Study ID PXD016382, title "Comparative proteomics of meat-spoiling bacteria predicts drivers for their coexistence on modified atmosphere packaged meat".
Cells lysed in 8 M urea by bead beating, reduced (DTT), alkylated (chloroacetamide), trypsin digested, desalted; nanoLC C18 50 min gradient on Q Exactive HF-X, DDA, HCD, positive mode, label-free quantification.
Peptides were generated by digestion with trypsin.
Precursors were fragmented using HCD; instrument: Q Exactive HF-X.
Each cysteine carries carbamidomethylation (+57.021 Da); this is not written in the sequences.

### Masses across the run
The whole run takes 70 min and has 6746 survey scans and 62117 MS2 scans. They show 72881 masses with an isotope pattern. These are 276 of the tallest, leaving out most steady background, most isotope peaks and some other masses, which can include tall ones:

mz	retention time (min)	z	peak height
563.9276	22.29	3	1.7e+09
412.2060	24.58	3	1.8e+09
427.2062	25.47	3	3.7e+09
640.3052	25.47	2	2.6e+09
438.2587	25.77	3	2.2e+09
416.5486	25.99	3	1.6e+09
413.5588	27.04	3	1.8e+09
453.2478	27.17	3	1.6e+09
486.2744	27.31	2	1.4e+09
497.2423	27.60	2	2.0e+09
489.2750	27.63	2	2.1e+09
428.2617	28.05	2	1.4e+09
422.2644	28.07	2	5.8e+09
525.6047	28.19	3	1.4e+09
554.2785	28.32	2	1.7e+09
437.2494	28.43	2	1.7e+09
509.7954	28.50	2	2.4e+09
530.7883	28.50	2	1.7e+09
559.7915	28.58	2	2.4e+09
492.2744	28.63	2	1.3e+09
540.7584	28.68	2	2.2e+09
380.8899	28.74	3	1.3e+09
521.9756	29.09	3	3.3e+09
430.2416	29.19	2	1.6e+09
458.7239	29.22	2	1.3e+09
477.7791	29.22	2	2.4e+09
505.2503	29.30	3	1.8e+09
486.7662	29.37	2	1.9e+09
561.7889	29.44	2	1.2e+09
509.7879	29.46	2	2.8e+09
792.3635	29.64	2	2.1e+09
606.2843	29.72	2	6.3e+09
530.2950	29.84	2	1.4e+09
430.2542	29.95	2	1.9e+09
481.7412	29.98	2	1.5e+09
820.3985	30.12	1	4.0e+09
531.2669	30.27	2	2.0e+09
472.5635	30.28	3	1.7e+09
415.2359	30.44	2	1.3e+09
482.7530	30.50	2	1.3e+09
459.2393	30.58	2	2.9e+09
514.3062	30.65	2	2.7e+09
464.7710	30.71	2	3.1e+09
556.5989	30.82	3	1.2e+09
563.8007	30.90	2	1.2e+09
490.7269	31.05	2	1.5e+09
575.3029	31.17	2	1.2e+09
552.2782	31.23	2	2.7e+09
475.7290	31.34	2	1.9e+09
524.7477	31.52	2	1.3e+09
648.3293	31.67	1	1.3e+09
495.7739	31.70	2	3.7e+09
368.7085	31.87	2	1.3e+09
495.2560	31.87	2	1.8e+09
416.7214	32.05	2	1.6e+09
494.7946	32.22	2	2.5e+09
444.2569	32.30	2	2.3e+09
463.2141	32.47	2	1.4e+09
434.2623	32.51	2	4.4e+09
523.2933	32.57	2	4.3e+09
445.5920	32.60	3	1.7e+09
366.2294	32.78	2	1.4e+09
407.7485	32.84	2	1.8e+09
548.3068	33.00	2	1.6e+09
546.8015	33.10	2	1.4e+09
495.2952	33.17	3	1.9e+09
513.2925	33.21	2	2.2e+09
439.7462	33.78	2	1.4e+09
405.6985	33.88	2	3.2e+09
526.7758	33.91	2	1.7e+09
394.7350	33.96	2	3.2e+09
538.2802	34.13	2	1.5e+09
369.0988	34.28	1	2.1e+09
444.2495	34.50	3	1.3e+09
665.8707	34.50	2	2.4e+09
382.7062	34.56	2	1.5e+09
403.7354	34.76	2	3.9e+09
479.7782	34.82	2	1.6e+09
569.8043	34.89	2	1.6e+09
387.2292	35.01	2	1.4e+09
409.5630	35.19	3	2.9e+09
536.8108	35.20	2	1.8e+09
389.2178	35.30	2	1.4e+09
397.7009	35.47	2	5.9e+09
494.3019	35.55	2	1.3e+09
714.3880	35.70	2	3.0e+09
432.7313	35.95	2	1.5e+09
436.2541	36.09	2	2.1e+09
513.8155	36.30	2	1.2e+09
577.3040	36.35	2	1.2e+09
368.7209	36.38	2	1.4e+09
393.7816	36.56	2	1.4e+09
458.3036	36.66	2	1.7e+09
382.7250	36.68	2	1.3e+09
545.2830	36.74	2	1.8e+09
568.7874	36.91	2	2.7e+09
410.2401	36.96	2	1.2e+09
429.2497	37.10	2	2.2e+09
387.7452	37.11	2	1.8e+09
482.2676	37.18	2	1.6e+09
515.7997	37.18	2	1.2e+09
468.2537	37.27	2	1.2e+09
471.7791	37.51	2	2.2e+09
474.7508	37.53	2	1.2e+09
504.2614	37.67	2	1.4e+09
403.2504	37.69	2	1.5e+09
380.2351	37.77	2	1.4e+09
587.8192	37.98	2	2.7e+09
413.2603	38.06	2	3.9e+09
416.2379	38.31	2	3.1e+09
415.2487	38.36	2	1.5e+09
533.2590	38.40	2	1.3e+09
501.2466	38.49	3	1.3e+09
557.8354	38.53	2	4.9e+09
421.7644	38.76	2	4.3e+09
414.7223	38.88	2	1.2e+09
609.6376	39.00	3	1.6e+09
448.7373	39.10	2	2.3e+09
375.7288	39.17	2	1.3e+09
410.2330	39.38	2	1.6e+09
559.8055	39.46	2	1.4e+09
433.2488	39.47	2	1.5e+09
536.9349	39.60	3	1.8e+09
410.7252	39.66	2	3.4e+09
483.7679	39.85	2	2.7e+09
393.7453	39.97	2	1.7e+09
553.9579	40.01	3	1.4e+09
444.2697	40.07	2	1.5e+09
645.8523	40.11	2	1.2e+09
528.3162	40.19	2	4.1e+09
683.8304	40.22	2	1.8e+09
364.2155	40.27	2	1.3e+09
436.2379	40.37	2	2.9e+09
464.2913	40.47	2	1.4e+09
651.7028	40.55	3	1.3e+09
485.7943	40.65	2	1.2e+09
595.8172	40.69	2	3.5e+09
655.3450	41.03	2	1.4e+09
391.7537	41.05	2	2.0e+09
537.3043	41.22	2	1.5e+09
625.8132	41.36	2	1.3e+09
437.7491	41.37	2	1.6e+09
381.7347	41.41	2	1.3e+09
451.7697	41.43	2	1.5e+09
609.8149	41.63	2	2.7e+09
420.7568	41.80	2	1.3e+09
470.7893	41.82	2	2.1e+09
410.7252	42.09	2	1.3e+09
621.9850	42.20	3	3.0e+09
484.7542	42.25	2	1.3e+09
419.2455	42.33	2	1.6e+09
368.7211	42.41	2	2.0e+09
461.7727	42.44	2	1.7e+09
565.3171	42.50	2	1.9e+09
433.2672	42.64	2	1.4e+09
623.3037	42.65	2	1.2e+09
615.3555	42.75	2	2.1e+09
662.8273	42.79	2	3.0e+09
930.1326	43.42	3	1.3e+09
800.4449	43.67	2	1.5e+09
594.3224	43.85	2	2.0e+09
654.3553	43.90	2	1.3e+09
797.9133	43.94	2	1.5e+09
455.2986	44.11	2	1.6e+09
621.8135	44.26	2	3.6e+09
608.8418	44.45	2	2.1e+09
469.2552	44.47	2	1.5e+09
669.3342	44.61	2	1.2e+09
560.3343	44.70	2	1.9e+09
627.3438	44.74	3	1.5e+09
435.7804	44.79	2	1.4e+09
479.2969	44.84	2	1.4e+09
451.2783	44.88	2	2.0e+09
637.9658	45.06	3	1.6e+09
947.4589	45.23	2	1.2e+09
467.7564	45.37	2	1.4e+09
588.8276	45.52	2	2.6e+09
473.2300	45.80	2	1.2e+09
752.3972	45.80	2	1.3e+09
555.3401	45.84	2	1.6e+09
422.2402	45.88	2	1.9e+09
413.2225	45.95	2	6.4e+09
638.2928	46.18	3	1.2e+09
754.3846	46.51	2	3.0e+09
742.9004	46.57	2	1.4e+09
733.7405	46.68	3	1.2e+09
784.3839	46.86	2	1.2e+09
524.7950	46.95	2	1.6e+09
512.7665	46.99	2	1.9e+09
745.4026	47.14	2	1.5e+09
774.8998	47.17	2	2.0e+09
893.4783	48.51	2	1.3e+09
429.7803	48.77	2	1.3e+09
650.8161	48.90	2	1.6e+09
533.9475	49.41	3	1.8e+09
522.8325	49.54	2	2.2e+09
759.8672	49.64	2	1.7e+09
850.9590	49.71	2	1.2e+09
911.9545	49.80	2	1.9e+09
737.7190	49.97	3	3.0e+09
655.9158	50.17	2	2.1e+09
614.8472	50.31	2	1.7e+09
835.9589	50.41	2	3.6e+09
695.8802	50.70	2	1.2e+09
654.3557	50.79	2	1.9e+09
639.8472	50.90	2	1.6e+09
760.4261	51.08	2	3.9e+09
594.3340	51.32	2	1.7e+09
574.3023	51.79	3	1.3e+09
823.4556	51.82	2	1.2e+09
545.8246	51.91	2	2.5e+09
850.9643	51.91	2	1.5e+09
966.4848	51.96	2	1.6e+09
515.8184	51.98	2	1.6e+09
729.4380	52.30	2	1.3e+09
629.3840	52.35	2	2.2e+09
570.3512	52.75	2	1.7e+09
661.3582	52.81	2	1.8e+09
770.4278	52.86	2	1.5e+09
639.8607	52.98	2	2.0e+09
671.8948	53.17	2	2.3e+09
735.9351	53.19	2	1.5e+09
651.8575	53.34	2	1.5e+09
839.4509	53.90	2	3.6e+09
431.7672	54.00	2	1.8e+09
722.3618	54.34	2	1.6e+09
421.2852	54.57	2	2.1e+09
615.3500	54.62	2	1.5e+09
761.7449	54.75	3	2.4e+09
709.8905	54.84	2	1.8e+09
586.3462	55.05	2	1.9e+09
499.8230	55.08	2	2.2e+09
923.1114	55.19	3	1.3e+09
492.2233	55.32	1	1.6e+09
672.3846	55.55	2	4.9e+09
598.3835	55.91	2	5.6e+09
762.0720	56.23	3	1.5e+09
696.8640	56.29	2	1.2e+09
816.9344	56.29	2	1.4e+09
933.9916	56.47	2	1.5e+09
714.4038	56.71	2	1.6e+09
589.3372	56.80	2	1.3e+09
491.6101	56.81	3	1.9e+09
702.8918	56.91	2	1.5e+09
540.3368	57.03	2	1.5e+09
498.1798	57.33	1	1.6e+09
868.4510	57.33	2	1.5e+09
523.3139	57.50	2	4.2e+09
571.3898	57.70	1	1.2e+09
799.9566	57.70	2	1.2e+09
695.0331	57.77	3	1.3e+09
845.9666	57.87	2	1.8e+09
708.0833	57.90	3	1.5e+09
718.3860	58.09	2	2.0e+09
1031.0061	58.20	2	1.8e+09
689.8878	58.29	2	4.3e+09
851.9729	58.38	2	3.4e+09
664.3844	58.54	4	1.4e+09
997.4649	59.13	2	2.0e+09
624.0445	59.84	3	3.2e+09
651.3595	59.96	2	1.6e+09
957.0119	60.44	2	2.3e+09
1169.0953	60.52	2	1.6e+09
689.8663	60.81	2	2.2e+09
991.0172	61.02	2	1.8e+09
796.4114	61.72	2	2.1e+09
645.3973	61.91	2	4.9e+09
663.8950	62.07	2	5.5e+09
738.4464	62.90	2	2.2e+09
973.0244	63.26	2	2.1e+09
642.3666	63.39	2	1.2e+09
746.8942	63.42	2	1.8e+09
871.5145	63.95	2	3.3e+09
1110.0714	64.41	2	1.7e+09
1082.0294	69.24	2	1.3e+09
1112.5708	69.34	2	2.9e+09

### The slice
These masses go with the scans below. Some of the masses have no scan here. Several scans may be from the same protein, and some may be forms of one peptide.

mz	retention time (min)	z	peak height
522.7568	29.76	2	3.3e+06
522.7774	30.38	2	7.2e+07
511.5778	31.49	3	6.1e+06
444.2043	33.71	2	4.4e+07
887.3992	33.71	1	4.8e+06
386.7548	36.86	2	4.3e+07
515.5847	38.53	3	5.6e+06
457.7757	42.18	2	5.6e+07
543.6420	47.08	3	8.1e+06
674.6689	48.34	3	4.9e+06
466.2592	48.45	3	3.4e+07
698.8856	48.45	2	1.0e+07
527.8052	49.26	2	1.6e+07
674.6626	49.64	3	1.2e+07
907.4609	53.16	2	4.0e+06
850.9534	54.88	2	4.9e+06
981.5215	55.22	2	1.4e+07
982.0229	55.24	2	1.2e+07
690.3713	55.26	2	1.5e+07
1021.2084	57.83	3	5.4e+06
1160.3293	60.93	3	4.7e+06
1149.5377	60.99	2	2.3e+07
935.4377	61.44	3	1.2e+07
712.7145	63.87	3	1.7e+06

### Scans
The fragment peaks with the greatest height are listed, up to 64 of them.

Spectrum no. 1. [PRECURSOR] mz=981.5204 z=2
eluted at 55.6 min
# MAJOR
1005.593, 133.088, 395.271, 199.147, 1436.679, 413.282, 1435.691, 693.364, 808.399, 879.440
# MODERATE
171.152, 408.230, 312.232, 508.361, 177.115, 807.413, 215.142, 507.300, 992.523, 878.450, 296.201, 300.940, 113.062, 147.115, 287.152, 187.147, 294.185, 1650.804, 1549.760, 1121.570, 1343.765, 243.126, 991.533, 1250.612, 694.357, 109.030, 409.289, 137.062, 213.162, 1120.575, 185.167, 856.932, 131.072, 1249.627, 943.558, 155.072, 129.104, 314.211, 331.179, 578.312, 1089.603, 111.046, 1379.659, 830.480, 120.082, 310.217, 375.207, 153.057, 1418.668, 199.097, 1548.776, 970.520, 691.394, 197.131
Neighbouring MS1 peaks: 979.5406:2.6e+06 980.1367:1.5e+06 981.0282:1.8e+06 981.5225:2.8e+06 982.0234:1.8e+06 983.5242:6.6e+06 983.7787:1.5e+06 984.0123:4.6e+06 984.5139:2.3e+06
Plausible peptides:
  VVITIGEEELAN[Deamidated]GEVNFK, probability 90%
Protein: Histidine--tRNA ligase (hisS, A0AAW8RCM8)
Ion assignments: y1+ at 147.115; y2+ at 294.185; y3+ at 408.230; y4+ at 507.300; y6+ at 693.364; y7+ at 808.399; y8+ at 879.440; y9+ at 992.523; y10+ at 1121.570; y11+ at 1250.612; y12+ at 1379.659; y13+ at 1436.679; y14+ at 1549.760; y15+ at 1650.804; b2+ at 199.147; b3+ at 312.232; b4+ at 413.282; b9+ at 970.520; y1-H2O+ at 129.104; y13-H2O+ at 1418.668; b4-H2O+ at 395.271; b5-H2O+ at 508.361; a2+ at 171.152; int(VI-CO) at 185.167; int(IT-CO) at 187.147; int(IT-H2O) at 197.131; int(VI) at 213.162; int(IT) at 215.142; int(VIT-H2O) at 296.201; int(VIT) at 314.211; F immonium at 120.082

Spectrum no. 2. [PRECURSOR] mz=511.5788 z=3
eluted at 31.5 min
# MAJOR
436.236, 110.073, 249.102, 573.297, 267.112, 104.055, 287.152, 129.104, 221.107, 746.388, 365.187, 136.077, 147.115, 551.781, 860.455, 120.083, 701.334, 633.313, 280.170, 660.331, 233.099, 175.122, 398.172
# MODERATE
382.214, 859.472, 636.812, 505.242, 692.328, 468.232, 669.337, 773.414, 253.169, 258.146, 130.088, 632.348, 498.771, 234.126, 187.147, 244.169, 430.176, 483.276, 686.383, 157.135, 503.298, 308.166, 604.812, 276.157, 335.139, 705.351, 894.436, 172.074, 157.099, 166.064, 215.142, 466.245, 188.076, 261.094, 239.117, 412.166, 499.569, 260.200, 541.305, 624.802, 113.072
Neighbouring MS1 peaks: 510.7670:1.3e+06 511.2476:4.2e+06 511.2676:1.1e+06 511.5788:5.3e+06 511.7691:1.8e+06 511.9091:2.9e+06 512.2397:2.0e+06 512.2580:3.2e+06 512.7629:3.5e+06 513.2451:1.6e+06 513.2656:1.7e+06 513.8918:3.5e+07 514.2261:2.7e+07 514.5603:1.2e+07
Plausible peptides:
  EHYGNASSIHGFGR selected as M+1, probability 99%
Protein: cysteine desulfurase (CKN69_11455, A0A7Z8CYH2)
Ion assignments: y1+ at 175.122; y4+ at 436.236; y5+ at 573.297; y5++ at 287.152; y6+ at 686.383; y7+ at 773.414; y8+ at 860.455; y9++ at 466.245; y11++ at 551.781; y12++ at 633.313; y13+++ at 468.232; b2+ at 267.112; b3+ at 430.176; y12-NH3++ at 624.802; b2-H2O+ at 249.102; b3-H2O+ at 412.166; a2+ at 239.117; precursor-H2O+++ at 505.242; int(GN) at 172.074; int(YGN) at 335.139; H immonium at 110.073; F immonium at 120.083; Y immonium at 136.077

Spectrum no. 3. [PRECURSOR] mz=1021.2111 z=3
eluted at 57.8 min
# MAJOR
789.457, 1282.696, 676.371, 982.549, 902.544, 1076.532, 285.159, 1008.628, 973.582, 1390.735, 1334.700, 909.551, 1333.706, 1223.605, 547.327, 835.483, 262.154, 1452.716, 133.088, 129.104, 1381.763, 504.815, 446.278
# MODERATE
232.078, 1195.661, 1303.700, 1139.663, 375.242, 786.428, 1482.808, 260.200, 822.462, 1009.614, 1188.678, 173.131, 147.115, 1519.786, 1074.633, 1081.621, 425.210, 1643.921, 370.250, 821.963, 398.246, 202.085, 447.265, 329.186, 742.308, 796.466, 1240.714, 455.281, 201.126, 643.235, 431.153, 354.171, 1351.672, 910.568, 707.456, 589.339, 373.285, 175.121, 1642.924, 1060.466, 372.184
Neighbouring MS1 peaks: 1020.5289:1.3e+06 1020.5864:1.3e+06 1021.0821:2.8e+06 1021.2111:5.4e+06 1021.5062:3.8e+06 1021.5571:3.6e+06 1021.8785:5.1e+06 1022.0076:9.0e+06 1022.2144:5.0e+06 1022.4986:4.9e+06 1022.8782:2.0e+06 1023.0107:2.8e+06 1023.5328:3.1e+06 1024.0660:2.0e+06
Plausible peptides:
  SIGAKPIEIVMTSGGTESDNTAIIETALSR, probability 99%
Protein: cysteine desulfurase (CKN69_11455, A0A7Z8CYH2)
Ion assignments: y1+ at 175.121; y2+ at 262.154; y3+ at 375.242; y4+ at 446.278; y5+ at 547.327; y6+ at 676.371; y7+ at 789.457; y8+ at 902.544; y9+ at 973.582; y10+ at 1074.633; y11+ at 1188.678; y12+ at 1303.700; y13+ at 1390.735; y14+ at 1519.786; b2+ at 201.126; b4+ at 329.186; b8+ at 796.466; b9+ at 909.551; b9++ at 455.281; b10+ at 1008.628; b10++ at 504.815; b11+ at 1139.663; b12+ at 1240.714; a2+ at 173.131; int(SGG) at 202.085; int(IGAK) at 370.250
Apparently also in the isolation window: ELEAFTQFGSDLDAATQAK, 2+, precursor 1021.50. Ions: y1+ at 147.115; b3+ at 372.184; y4+ at 447.265; y6+ at 589.339; y11+ at 1076.532; y12+ at 1223.605; y13+ at 1351.672; y14+ at 1452.716

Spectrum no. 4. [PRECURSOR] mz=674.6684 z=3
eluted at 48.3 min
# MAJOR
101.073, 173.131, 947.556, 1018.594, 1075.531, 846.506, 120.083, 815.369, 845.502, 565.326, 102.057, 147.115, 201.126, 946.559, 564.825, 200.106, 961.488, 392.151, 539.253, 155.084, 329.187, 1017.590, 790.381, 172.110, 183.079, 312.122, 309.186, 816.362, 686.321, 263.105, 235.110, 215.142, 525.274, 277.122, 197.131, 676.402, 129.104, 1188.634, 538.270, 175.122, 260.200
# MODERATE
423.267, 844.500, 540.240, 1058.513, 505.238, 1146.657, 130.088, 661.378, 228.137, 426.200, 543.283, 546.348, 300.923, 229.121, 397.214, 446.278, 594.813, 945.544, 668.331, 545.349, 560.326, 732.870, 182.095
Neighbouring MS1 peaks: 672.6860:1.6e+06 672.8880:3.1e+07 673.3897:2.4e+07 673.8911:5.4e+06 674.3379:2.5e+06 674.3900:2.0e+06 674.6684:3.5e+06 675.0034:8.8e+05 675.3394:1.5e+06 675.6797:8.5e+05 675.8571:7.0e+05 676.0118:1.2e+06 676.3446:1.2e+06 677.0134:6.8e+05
Plausible peptides:
  QAEIDFEINGNETHYLK selected as M+1, probability 99%
Protein: cysteine desulfurase (CKN69_11455, A0A7Z8CYH2)
Ion assignments: y1+ at 147.115; y2+ at 260.200; y3+ at 423.267; y4+ at 560.326; y5+ at 661.378; y8+ at 961.488; y9+ at 1075.531; y9++ at 538.270; y10++ at 594.813; y12++ at 732.870; y13++ at 790.381; b2+ at 200.106; y1-H2O+ at 129.104; y1-NH3+ at 130.088; y9-NH3+ at 1058.513; b2-H2O+ at 182.095; b2-NH3+ at 183.079; b3-NH3+ at 312.122; b5-H2O+ at 539.253; b5-NH3+ at 540.240; b6-H2O+ at 686.321; b7-H2O+ at 815.369; a1+ at 101.073; a2+ at 172.110; precursor-H2O+++ at 668.331; int(DFE) at 392.151; int(EIDF) at 505.238; E immonium at 102.057; F immonium at 120.083

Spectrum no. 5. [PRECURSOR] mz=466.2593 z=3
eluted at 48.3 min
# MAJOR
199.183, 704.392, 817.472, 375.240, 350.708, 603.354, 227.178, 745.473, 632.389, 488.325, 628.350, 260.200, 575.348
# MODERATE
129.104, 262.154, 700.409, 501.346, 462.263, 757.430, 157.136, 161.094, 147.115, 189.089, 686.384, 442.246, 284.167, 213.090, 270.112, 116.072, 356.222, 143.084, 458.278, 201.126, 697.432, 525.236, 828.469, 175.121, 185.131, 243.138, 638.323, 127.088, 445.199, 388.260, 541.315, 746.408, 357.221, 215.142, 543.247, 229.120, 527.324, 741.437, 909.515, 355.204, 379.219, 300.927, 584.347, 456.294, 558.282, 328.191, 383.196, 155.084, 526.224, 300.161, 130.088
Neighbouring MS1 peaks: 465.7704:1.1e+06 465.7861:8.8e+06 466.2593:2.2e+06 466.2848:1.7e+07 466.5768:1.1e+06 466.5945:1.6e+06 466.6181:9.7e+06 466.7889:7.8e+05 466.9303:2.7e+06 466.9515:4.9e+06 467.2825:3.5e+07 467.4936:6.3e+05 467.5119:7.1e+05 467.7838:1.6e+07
Plausible peptides:
  QDAIDLLSVSAHK, probability 90%
Protein: a variant or close relative of cysteine desulfurase (CKN69_11455, A0A7Z8CYH2)
Ion assignments: y1+ at 147.115; y4+ at 442.246; y5+ at 541.315; y6+ at 628.350; y7+ at 741.437; b5+ at 543.247; y1-H2O+ at 129.104; y1-NH3+ at 130.088; y5-H2O++ at 262.154; b5-H2O+ at 525.236; b5-NH3+ at 526.224; b6-H2O+ at 638.323

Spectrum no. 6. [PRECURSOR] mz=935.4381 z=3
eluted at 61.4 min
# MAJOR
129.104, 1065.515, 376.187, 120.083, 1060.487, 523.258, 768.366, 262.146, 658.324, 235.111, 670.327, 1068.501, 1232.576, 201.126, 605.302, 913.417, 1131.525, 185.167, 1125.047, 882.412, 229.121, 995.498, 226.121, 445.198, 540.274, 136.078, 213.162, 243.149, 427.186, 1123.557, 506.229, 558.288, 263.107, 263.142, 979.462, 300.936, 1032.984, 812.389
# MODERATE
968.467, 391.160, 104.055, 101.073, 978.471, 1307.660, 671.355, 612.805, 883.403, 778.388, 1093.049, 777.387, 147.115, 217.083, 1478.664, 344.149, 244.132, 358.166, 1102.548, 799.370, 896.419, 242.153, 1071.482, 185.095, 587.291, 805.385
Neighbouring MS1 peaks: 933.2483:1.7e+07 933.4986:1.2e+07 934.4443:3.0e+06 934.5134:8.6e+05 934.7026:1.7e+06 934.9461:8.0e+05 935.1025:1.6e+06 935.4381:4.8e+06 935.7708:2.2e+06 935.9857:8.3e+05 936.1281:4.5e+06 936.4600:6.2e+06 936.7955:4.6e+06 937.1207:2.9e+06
Plausible peptides:
  DFDKVYNLQTTDMTAFNEFFNKD selected as M+1, probability 99%
Protein: Histidine--tRNA ligase (hisS, A0AAW8RCM8)
Ion assignments: y2+ at 262.146; y3+ at 376.187; y4+ at 523.258; y5+ at 670.327; y6+ at 799.370; y7+ at 913.417; y8+ at 1060.487; y9+ at 1131.525; y10+ at 1232.576; b2+ at 263.107; b4+ at 506.229; b5+ at 605.302; b6+ at 768.366; b7+ at 882.412; b8+ at 995.498; b9+ at 1123.557; b10++ at 612.805; y2-H2O+ at 244.132; b5-H2O+ at 587.291; b8-NH3+ at 978.471; a2+ at 235.111; int(TD) at 217.083; int(LQ) at 242.153; int(NK) at 243.149; int(VY) at 263.142; Q immonium at 101.073; M immonium at 104.055; F immonium at 120.083; Y immonium at 136.078

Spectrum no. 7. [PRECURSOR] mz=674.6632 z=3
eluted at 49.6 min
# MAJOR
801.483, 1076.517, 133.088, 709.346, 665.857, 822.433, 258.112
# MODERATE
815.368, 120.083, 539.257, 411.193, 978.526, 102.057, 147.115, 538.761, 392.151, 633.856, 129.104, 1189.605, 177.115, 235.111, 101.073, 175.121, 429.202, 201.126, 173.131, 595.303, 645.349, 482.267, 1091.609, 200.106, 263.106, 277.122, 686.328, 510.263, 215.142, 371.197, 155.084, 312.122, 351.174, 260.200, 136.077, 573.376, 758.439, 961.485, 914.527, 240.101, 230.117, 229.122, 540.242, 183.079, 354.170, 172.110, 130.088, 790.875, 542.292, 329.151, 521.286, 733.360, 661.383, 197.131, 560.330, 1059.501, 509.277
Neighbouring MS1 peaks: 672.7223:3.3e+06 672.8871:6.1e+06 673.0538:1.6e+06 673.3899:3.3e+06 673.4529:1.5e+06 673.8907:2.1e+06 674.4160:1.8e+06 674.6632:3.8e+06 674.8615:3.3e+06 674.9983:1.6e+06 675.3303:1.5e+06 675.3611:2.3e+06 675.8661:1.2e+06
Plausible peptides:
  QAEIDFEIN[Deamidated]GNETHYLK, probability 98%
Protein: cysteine desulfurase (CKN69_11455, A0A7Z8CYH2)
Ion assignments: y1+ at 147.115; y2+ at 260.200; y4+ at 560.330; y5+ at 661.383; y8+ at 961.485; y9+ at 1076.517; y9++ at 538.761; y10+ at 1189.605; y10++ at 595.303; y12++ at 733.360; y13++ at 790.875; b2+ at 200.106; b3+ at 329.151; y1-H2O+ at 129.104; y1-NH3+ at 130.088; y9-NH3+ at 1059.501; b2-NH3+ at 183.079; b3-NH3+ at 312.122; b5-H2O+ at 539.257; b5-NH3+ at 540.242; b6-H2O+ at 686.328; b7-H2O+ at 815.368; a1+ at 101.073; a2+ at 172.110; int(DFE) at 392.151; int(AEID) at 429.202; E immonium at 102.057; F immonium at 120.083; Y immonium at 136.077

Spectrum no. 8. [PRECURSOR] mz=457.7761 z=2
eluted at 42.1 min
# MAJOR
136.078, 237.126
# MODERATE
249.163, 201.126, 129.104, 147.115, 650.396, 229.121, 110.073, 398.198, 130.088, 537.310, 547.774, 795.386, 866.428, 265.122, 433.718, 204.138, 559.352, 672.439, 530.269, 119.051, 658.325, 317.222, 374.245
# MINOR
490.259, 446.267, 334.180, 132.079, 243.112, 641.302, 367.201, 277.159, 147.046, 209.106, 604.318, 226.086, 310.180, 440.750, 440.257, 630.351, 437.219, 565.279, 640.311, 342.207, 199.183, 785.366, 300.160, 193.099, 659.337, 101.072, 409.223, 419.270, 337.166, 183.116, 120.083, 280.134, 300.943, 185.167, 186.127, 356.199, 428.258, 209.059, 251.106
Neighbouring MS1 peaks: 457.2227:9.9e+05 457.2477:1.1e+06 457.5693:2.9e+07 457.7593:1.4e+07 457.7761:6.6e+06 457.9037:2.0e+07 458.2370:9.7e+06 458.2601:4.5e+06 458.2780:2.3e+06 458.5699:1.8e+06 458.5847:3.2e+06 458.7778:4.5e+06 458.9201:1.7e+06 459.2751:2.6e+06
Plausible peptides:
  NQLIEGLK, probability 90%
Protein: cysteine desulfurase (CKN69_11455, A0A7Z8CYH2)
Ion assignments: y1+ at 147.115; y3+ at 317.222; y4+ at 446.267; y5+ at 559.352; y6+ at 672.439; b2+ at 243.112; b3+ at 356.199; y1-H2O+ at 129.104; y1-NH3+ at 130.088; y4-H2O+ at 428.258; b2-NH3+ at 226.086; Q immonium at 101.072

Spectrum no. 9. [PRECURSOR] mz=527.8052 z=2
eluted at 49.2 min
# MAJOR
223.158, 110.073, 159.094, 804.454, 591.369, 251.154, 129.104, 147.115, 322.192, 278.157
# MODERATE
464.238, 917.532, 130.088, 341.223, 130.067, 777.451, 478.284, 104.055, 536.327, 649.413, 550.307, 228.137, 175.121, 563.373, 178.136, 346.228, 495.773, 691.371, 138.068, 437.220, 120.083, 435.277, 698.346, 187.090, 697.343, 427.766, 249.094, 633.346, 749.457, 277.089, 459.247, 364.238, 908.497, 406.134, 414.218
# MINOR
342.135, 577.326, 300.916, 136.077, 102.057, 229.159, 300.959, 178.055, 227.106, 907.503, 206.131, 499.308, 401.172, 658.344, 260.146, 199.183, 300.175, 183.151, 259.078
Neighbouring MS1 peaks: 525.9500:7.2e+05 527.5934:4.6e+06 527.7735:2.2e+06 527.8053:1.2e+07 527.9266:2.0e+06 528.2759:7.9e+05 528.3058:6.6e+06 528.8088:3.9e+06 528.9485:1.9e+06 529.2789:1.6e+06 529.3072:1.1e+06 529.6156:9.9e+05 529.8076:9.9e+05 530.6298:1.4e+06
Plausible peptides:
  HILNIWMK, probability 99%
Protein: cysteine desulfurase (CKN69_11455, A0A7Z8CYH2)
Ion assignments: y1+ at 147.115; y2+ at 278.157; y3+ at 464.238; y4+ at 577.326; y5+ at 691.371; y6+ at 804.454; y7+ at 917.532; b2+ at 251.154; b3+ at 364.238; b4+ at 478.284; b5+ at 591.369; b6+ at 777.451; b7+ at 908.497; y1-H2O+ at 129.104; y1-NH3+ at 130.088; y2-H2O+ at 260.146; b3-H2O+ at 346.228; a2+ at 223.158; a5+ at 563.373; a6+ at 749.457; int(LN) at 228.137; int(IW) at 300.175; int(ILN) at 341.223; int(NIW) at 414.218; M immonium at 104.055; H immonium at 110.073; W immonium at 159.094
Apparently also in the isolation window: M[Oxidation]EELTFLR, 2+, precursor 527.77. Ions: y1+ at 175.121; b2+ at 277.089; b3+ at 406.134; y3+ at 435.277; y4+ at 536.327; y5+ at 649.413; y7+ at 907.503

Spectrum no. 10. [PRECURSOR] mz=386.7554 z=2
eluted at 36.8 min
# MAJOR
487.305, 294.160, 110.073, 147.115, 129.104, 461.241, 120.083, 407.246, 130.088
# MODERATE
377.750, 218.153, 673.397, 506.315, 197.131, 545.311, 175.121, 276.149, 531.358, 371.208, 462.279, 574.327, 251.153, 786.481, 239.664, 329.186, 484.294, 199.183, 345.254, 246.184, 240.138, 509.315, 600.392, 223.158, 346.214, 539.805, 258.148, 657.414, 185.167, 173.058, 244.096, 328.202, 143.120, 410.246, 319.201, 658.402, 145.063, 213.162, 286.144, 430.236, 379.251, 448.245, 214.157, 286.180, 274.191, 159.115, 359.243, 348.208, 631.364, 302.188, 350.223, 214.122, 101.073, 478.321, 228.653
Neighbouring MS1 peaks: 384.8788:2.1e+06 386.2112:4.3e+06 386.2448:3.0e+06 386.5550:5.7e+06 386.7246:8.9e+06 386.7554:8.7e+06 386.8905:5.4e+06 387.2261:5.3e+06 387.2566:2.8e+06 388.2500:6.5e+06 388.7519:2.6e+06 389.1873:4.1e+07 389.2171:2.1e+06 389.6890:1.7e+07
Plausible peptides:
  QLSVVVK, probability 98%
Protein: cysteine desulfurase (CKN69_11455, A0A7Z8CYH2)
Ion assignments: y1+ at 147.115; y2+ at 246.184; y3+ at 345.254; y5+ at 531.358; b3+ at 329.186; y1-H2O+ at 129.104; y1-NH3+ at 130.088; b4-H2O+ at 410.246; b5-H2O+ at 509.315; a1+ at 101.073; a2+ at 214.157; precursor-H2O++ at 377.750

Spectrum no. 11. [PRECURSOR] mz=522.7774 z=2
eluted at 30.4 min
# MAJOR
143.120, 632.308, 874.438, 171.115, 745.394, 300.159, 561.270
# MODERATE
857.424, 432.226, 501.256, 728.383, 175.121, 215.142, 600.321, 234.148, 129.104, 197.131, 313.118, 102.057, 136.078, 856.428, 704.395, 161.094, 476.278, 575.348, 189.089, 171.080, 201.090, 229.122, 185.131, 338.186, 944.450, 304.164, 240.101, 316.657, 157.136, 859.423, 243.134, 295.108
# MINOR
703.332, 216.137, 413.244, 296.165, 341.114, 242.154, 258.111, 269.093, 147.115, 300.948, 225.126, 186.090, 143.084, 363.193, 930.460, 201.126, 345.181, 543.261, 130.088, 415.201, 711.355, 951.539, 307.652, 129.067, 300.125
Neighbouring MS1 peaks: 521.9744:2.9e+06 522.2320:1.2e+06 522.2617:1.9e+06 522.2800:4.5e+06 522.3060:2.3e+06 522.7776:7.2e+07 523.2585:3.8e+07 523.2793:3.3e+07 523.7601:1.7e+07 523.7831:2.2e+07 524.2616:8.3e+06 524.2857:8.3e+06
Plausible peptides:
  AVEIAEQER, probability 99%
Protein: cysteine desulfurase (CKN69_11455, A0A7Z8CYH2)
Ion assignments: y1+ at 175.121; y2+ at 304.164; y3+ at 432.226; y4+ at 561.270; y5+ at 632.308; y5++ at 316.657; y6+ at 745.394; y7+ at 874.438; b2+ at 171.115; b3+ at 300.159; b4+ at 413.244; y3-NH3+ at 415.201; y4-H2O+ at 543.261; y5-H2O++ at 307.652; y7-H2O+ at 856.428; a2+ at 143.120; int(AE) at 201.090; int(VE-CO) at 201.126; int(VE) at 229.122; int(EQ-H2O) at 240.101; int(EQ) at 258.111; E immonium at 102.057
Apparently also in the isolation window: LAGVSDPEQK, 2+, precursor 522.28. Ions: y1+ at 147.115; b2+ at 185.131; b3+ at 242.154; y6+ at 703.332; y8+ at 859.423; y9+ at 930.460

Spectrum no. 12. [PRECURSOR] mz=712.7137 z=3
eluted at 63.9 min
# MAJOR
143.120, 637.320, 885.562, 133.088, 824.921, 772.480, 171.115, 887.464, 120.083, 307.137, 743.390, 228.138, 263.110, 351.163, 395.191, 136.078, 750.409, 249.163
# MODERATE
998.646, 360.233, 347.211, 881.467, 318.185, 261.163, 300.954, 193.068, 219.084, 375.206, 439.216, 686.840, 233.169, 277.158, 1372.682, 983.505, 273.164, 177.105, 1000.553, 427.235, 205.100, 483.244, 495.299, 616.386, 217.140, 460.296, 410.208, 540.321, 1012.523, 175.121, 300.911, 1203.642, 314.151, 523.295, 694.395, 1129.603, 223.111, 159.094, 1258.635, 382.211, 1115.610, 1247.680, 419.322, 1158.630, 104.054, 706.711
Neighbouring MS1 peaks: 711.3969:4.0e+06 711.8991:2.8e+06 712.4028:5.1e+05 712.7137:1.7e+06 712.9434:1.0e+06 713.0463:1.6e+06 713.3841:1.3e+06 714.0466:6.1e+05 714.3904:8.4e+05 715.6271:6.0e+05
Plausible peptides:
  GIGFLYINEEIHLPSFMR, probability 99%
Protein: cysteine desulfurase (CKN69_11455, A0A7Z8CYH2)
Ion assignments: y1+ at 175.121; y5+ at 637.320; y6+ at 750.409; y7+ at 887.464; y8+ at 1000.553; y9+ at 1129.603; y10+ at 1258.635; y11+ at 1372.682; y11++ at 686.840; y12++ at 743.390; y13++ at 824.921; y14++ at 881.467; y16++ at 983.505; b2+ at 171.115; b3+ at 228.138; b4+ at 375.206; a2+ at 143.120; a4+ at 347.211; precursor-H2O+++ at 706.711; int(GF-CO) at 177.105; int(GF) at 205.100; int(FL-CO) at 233.169; int(LY-CO) at 249.163; int(FL) at 261.163; int(LY) at 277.158; int(IGF) at 318.185; M immonium at 104.054; F immonium at 120.083; Y immonium at 136.078
Apparently also in the isolation window: LGANAILGVSIAVAR, 2+, precursor 712.94. Ions: b5+ at 427.235; b6+ at 540.321; y6+ at 616.386; y8+ at 772.480; y9+ at 885.562; y10+ at 998.646

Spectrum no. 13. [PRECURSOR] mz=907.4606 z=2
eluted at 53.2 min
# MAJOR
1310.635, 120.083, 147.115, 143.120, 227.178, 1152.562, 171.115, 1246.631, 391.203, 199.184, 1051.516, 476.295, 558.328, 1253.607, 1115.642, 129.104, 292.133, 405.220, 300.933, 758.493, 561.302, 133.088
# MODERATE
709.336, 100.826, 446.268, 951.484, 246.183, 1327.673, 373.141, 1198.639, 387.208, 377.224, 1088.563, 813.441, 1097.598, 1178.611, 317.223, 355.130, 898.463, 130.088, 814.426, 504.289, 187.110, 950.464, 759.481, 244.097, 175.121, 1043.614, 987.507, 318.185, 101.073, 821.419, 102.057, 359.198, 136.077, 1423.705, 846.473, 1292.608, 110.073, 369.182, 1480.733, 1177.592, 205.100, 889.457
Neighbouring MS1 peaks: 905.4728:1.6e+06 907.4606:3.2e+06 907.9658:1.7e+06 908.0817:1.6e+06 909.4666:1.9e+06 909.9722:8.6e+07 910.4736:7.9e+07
Plausible peptides:
  VSFGLGTTTEM[Oxidation]IDEAVK, probability 99%
Protein: cysteine desulfurase (CKN69_11455, A0A7Z8CYH2)
Ion assignments: y1+ at 147.115; y2+ at 246.183; y3+ at 317.223; y4+ at 446.268; y7+ at 821.419; y8+ at 950.464; y9+ at 1051.516; y10+ at 1152.562; y12+ at 1310.635; y13+ at 1423.705; y14+ at 1480.733; b2+ at 187.110; b4+ at 391.203; b5+ at 504.289; y1-H2O+ at 129.104; y1-NH3+ at 130.088; y9-CH4SO+ at 987.507; y10-CH4SO+ at 1088.563; y12-CH4SO+ at 1246.631; a5+ at 476.295; precursor-H2O++ at 898.463; int(SFG) at 292.133; int(FGL) at 318.185; int(SFGL) at 405.220; E immonium at 102.057; F immonium at 120.083

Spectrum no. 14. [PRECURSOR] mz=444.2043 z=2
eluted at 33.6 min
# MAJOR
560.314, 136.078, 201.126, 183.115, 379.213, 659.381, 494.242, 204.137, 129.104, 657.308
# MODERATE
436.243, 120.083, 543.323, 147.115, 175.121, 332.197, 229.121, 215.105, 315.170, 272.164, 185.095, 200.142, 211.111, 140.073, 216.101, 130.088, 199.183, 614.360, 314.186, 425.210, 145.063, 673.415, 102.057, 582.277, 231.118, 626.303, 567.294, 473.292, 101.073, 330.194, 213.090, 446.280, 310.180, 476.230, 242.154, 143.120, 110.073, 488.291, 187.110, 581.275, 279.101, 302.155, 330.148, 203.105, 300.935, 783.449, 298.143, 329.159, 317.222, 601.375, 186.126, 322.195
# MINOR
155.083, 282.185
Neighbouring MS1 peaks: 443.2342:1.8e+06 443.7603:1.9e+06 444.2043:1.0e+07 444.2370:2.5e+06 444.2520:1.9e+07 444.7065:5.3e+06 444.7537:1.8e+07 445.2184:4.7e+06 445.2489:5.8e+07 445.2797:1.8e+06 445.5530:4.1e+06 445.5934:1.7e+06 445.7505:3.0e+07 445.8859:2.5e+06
Plausible peptides:
  ETYDGFR, probability 90%
Protein: cysteine desulfurase (CKN69_11455, A0A7Z8CYH2)
Ion assignments: y1+ at 175.121; y2+ at 322.195; y3+ at 379.213; y4+ at 494.242; y5+ at 657.308; y5++ at 329.159; y4-H2O+ at 476.230; b2-H2O+ at 213.090; a1+ at 102.057; a2+ at 203.105; F immonium at 120.083; Y immonium at 136.078

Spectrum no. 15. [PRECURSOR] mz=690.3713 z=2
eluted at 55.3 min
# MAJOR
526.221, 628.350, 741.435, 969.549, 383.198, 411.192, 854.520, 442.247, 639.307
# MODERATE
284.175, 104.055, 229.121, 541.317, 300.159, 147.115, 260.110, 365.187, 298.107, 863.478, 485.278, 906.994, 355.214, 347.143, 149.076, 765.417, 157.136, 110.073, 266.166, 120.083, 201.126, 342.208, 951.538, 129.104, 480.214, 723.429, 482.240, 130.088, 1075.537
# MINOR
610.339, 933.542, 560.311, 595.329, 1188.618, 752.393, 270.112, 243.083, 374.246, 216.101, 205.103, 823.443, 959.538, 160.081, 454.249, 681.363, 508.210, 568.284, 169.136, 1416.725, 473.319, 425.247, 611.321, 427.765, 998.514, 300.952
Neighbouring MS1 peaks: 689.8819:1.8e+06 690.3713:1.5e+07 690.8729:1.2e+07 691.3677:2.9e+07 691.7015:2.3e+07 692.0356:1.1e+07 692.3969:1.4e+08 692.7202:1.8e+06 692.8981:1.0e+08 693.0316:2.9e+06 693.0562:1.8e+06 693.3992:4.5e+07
Against scan 5, this peptide measures about 17.03 Da lighter. Recurring here: that scan's y1+, y4+, y5+, y6+ and y7+. Shifted by that mass: scan 5's b5+ to 526.221.
Plausible peptides:
  [Gln->pyro-Glu]-QDAIDLLSVSAHK, probability 99%
Protein: a variant or close relative of cysteine desulfurase (CKN69_11455, A0A7Z8CYH2)
Ion assignments: y1+ at 147.115; y2+ at 284.175; y3+ at 355.214; y4+ at 442.247; y5+ at 541.317; y6+ at 628.350; y7+ at 741.435; y8+ at 854.520; y8++ at 427.765; y9+ at 969.549; y9++ at 485.278; b3+ at 298.107; b4+ at 411.192; b5+ at 526.221; b6+ at 639.307; b7+ at 752.393; y1-H2O+ at 129.104; y1-NH3+ at 130.088; y2-H2O+ at 266.166; y6-H2O+ at 610.339; y6-NH3+ at 611.321; y7-H2O+ at 723.429; y9-H2O+ at 951.538; b5-H2O+ at 508.210; a3+ at 270.112; a4+ at 383.198; precursor-H2O++ at 681.363; int(LS) at 201.126; int(ID) at 229.121; int(DAI) at 300.159; int(IDL) at 342.208; H immonium at 110.073

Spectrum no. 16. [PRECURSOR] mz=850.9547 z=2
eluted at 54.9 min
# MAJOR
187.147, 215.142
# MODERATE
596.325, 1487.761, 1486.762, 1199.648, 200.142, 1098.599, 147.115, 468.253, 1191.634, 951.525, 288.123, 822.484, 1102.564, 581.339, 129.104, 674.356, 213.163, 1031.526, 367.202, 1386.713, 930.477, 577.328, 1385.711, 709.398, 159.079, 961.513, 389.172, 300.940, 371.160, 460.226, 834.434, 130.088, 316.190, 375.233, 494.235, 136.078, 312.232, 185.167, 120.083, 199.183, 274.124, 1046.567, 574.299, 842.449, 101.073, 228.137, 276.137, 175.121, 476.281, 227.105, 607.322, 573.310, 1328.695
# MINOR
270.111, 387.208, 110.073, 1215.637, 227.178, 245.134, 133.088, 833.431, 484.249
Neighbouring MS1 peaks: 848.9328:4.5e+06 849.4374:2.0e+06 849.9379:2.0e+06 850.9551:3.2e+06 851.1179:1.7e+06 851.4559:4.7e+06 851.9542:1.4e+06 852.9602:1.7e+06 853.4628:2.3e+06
Plausible peptides:
  TITGETFELQLTGYK, probability 99%
Protein: DUF5067 domain-containing protein (CKN69_03920, A0A7Z8D010)
Ion assignments: y1+ at 147.115; y3+ at 367.202; y4+ at 468.253; y5+ at 581.339; y6+ at 709.398; y7+ at 822.484; y8+ at 951.525; y9+ at 1098.599; y10+ at 1199.648; y11+ at 1328.695; y12+ at 1385.711; y13+ at 1486.762; b2+ at 215.142; b3+ at 316.190; y1-H2O+ at 129.104; y1-NH3+ at 130.088; b5-H2O+ at 484.249; b10-H2O+ at 1102.564; b11-H2O+ at 1215.637; a2+ at 187.147; int(TG) at 159.079; int(TGE-H2O) at 270.111; int(TGE) at 288.123; int(TGET) at 389.172; Q immonium at 101.073; F immonium at 120.083; Y immonium at 136.078; y12+ isotope at 1386.713; y13+ isotope at 1487.761

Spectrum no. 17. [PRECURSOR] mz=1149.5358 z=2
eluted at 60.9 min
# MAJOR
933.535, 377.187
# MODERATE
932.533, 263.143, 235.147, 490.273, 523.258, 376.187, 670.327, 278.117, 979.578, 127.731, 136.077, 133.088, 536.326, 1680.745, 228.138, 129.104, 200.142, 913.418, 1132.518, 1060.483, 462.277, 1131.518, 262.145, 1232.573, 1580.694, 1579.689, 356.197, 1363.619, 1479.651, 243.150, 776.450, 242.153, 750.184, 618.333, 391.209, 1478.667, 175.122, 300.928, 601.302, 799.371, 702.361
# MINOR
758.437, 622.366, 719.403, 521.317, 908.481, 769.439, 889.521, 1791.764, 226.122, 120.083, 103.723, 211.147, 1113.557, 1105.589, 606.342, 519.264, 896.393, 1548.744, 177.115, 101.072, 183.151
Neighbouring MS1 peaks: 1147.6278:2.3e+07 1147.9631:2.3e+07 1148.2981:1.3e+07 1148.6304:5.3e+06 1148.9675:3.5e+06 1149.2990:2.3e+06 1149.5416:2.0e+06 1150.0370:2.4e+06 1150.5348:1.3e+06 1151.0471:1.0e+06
Plausible peptides:
  VYNLQTTDMTAFNEFFNKD, probability 99%
Protein: Histidine--tRNA ligase (hisS, A0AAW8RCM8)
Ion assignments: y2+ at 262.145; y3+ at 376.187; y4+ at 523.258; y5+ at 670.327; y6+ at 799.371; y7+ at 913.418; y8+ at 1060.483; y9+ at 1131.518; y10+ at 1232.573; y11+ at 1363.619; y13+ at 1579.689; y14+ at 1680.745; b2+ at 263.143; b3+ at 377.187; b4+ at 490.273; b5+ at 618.333; y7-NH3+ at 896.393; y15-NH3+ at 1791.764; b5-NH3+ at 601.302; b6-NH3+ at 702.361; a2+ at 235.147; a4+ at 462.277; int(NLQ) at 356.197; int(YNLQ) at 519.264; Q immonium at 101.072; F immonium at 120.083; Y immonium at 136.077; y9+ isotope at 1132.518; y13+ isotope at 1580.694

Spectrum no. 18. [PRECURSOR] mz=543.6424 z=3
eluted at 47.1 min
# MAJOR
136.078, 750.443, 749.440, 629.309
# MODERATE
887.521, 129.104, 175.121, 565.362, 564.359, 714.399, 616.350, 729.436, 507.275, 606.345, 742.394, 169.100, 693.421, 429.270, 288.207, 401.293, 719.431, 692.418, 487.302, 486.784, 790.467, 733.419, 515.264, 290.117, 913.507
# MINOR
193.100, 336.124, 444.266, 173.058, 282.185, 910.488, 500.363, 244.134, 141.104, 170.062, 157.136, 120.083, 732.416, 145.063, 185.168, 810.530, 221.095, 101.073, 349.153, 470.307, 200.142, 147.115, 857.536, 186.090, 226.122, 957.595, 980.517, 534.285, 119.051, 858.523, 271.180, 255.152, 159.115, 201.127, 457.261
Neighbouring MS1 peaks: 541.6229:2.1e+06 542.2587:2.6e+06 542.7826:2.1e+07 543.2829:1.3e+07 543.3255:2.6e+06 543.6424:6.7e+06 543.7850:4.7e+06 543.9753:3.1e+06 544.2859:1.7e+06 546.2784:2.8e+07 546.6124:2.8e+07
Plausible peptides:
  RAGTENIPAIVGFQR, probability 99%
Protein: cysteine desulfurase (CKN69_11455, A0A7Z8CYH2)
Ion assignments: y1+ at 175.121; y4+ at 507.275; y5+ at 606.345; y6+ at 719.431; y7+ at 790.467; y8+ at 887.521; y8++ at 444.266; b5+ at 515.264; b6+ at 629.309; b7+ at 742.394; b9+ at 910.488; a7+ at 714.399; int(IPA) at 282.185; Q immonium at 101.073; F immonium at 120.083

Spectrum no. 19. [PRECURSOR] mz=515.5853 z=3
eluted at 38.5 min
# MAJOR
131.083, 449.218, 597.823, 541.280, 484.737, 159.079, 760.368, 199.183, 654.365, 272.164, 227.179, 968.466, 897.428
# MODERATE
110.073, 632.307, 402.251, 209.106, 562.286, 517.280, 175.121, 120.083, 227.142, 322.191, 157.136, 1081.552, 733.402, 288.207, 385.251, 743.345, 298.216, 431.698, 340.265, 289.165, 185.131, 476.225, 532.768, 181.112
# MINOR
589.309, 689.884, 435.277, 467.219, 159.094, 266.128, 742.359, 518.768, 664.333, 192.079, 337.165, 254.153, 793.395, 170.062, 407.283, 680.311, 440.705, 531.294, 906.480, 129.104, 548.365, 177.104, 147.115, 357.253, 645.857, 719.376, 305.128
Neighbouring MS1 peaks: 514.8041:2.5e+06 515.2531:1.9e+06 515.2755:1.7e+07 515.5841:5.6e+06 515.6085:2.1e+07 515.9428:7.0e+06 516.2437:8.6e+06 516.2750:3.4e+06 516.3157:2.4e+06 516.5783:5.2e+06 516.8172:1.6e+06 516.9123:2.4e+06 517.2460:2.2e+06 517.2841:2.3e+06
Plausible peptides:
  ESGFSAERDYLNR selected as M+1, probability 80%
  other, probability 20%
Protein: Histidine--tRNA ligase (hisS, A0AAW8RCM8), if the peptide is right
Ion assignments: y1+ at 175.121; y2+ at 289.165; y3+ at 402.251; y8++ at 518.768; y9++ at 562.286; y11++ at 664.333; F immonium at 120.083

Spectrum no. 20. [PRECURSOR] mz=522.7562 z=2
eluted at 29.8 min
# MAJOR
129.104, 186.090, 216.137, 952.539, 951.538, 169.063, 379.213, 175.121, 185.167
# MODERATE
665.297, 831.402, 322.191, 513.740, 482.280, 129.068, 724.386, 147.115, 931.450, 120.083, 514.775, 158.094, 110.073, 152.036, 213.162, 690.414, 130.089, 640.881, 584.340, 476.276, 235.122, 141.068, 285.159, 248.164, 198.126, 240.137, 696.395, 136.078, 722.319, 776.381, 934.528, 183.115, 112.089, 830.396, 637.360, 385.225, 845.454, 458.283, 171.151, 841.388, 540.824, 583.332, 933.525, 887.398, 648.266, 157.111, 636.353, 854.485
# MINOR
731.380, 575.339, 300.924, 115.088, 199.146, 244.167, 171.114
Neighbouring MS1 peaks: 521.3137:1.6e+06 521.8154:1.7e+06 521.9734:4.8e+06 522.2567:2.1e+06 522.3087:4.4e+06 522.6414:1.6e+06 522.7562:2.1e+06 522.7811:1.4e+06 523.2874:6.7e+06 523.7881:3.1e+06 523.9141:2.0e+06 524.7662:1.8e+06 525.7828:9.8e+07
Plausible peptides:
  RETYDGFR selected as M+1, probability 95%
Protein: cysteine desulfurase (CKN69_11455, A0A7Z8CYH2)
Ion assignments: y1+ at 175.121; y2+ at 322.191; y3+ at 379.213; y7+ at 887.398; b5+ at 665.297; b6+ at 722.319; y1-H2O+ at 157.111; y1-NH3+ at 158.094; b5-NH3+ at 648.266; precursor-NH3++ at 513.740; R-NH3 immonium at 112.089; F immonium at 120.083; Y immonium at 136.078

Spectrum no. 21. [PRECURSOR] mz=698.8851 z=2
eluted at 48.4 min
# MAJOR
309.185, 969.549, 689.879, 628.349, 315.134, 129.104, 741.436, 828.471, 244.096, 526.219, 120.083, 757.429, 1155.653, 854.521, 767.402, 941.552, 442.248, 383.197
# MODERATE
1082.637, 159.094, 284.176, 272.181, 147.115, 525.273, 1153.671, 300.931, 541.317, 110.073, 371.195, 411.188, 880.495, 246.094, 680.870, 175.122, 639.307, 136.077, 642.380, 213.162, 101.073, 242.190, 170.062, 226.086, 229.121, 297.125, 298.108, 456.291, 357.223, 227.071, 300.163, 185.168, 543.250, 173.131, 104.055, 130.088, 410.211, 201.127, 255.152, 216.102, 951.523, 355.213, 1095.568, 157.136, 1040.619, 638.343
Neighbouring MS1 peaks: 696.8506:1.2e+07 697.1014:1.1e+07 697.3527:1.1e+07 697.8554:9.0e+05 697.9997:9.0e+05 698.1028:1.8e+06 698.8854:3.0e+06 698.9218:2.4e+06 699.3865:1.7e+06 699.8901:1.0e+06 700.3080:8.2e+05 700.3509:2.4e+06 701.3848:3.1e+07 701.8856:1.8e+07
The same neutral mass as scan 5, at another charge and at about the same time. Recurring here: scan 5's b5+, y1+, y4+, y5+, y6+ and y7+.
Plausible peptides:
  QDAIDLLSVSAHK, probability 99%
Protein: a variant or close relative of cysteine desulfurase (CKN69_11455, A0A7Z8CYH2)
Ion assignments: y1+ at 147.115; y2+ at 284.176; y3+ at 355.213; y4+ at 442.248; y5+ at 541.317; y6+ at 628.349; y7+ at 741.436; y8+ at 854.521; y9+ at 969.549; y10+ at 1082.637; y11+ at 1153.671; b2+ at 244.096; b3+ at 315.134; b5+ at 543.250; y1-H2O+ at 129.104; y1-NH3+ at 130.088; b2-H2O+ at 226.086; b2-NH3+ at 227.071; b3-H2O+ at 297.125; b3-NH3+ at 298.108; b4-H2O+ at 410.211; b5-NH3+ at 526.219; b6-NH3+ at 639.307; a1+ at 101.073; a2+ at 216.102; precursor-H2O++ at 689.879; int(LS-CO) at 173.131; int(LS) at 201.127; int(ID) at 229.121; H immonium at 110.073

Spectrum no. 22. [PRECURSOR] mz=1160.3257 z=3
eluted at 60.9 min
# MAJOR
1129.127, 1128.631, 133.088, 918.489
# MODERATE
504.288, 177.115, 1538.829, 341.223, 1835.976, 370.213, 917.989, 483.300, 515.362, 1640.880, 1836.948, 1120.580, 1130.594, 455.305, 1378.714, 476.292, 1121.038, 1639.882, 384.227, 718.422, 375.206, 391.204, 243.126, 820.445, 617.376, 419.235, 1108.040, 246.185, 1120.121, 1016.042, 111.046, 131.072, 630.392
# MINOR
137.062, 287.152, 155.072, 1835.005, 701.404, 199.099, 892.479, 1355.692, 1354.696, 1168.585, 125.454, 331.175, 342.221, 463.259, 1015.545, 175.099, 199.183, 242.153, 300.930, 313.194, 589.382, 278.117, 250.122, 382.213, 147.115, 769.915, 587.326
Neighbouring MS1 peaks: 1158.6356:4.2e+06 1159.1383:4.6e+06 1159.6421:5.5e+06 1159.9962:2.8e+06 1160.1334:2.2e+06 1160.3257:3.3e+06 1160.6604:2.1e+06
Plausible peptides: not identified

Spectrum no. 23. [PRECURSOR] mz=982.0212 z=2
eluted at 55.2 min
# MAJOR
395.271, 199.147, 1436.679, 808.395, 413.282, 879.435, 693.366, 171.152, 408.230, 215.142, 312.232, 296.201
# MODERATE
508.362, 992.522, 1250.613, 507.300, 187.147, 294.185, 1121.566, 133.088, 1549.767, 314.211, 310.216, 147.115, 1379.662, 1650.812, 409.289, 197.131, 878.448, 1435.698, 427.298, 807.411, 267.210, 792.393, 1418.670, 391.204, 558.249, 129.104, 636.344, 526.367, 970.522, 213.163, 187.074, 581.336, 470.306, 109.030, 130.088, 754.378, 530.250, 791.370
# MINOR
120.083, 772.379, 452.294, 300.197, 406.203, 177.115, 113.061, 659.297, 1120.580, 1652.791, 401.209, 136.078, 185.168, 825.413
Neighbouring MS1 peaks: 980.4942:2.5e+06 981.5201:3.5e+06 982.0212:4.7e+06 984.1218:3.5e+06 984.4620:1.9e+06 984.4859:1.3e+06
Plausible peptides:
  VVITIGEEELAN[Deamidated]GEVNFK selected as M+1, probability 90%
Protein: Histidine--tRNA ligase (hisS, A0AAW8RCM8)
Ion assignments: y1+ at 147.115; y2+ at 294.185; y3+ at 408.230; y4+ at 507.300; y5+ at 636.344; y6+ at 693.366; y7+ at 808.395; y8+ at 879.435; y9+ at 992.522; y10+ at 1121.566; y11+ at 1250.613; y12+ at 1379.662; y13+ at 1436.679; y14+ at 1549.767; y15+ at 1650.812; b2+ at 199.147; b3+ at 312.232; b4+ at 413.282; b5+ at 526.367; b9+ at 970.522; y1-H2O+ at 129.104; y1-NH3+ at 130.088; y3-NH3+ at 391.204; y7-NH3+ at 791.370; y13-H2O+ at 1418.670; b4-H2O+ at 395.271; b5-H2O+ at 508.362; a2+ at 171.152; int(VI-CO) at 185.168; int(GE) at 187.074; int(IT-CO) at 187.147; int(IT-H2O) at 197.131; int(VI) at 213.163; int(IT) at 215.142; int(VIT-H2O) at 296.201; int(VIT) at 314.211; int(TIGE) at 401.209; int(VITI) at 427.298; F immonium at 120.083

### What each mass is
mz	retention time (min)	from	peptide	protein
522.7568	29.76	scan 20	RETYDGFR selected as M+1	cysteine desulfurase (A0A7Z8CYH2)
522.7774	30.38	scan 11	AVEIAEQER	cysteine desulfurase (A0A7Z8CYH2)
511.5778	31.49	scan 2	EHYGNASSIHGFGR selected as M+1	cysteine desulfurase (A0A7Z8CYH2)
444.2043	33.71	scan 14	ETYDGFR	cysteine desulfurase (A0A7Z8CYH2)
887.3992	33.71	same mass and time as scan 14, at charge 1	ETYDGFR	cysteine desulfurase (A0A7Z8CYH2)
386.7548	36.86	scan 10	QLSVVVK	cysteine desulfurase (A0A7Z8CYH2)
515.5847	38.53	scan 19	ESGFSAERDYLNR selected as M+1 (uncertain)	hisS, if the peptide is right
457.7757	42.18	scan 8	NQLIEGLK	cysteine desulfurase (A0A7Z8CYH2)
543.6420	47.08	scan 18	RAGTENIPAIVGFQR	cysteine desulfurase (A0A7Z8CYH2)
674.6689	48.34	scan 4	QAEIDFEINGNETHYLK selected as M+1	cysteine desulfurase (A0A7Z8CYH2)
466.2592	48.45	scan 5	QDAIDLLSVSAHK	a variant or close relative of cysteine desulfurase (A0A7Z8CYH2)
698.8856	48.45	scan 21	QDAIDLLSVSAHK	a variant or close relative of cysteine desulfurase (A0A7Z8CYH2)
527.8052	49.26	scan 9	HILNIWMK	cysteine desulfurase (A0A7Z8CYH2)
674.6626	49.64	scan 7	QAEIDFEIN[Deamidated]GNETHYLK	cysteine desulfurase (A0A7Z8CYH2)
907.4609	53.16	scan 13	VSFGLGTTTEM[Oxidation]IDEAVK	cysteine desulfurase (A0A7Z8CYH2)
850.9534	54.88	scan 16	TITGETFELQLTGYK	DUF5067 domain-containing protein (A0A7Z8D010)
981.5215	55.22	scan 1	VVITIGEEELAN[Deamidated]GEVNFK	hisS
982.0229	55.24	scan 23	VVITIGEEELAN[Deamidated]GEVNFK selected as M+1	hisS
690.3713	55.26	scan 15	[Gln->pyro-Glu]-QDAIDLLSVSAHK	a variant or close relative of cysteine desulfurase (A0A7Z8CYH2)
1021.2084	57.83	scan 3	SIGAKPIEIVMTSGGTESDNTAIIETALSR	cysteine desulfurase (A0A7Z8CYH2)
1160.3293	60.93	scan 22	unlabelled	-
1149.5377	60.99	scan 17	VYNLQTTDMTAFNEFFNKD	hisS
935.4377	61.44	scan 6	DFDKVYNLQTTDMTAFNEFFNKD selected as M+1	hisS
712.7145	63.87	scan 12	GIGFLYINEEIHLPSFMR	cysteine desulfurase (A0A7Z8CYH2)

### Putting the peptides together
- Scans 1, 6, 17 and 23: 3 peptides of Histidine--tRNA ligase (hisS, A0AAW8RCM8). These scans cover residues 383-400 and 418-440 of its 440 residues. Scan 19 may belong here too.
- Scans 2, 3, 4, 5, 7, 8, 9, 10, 11, 12, 13, 14, 15, 18, 20 and 21: 13 peptides of cysteine desulfurase (CKN69_11455, A0A7Z8CYH2) or of its close relatives.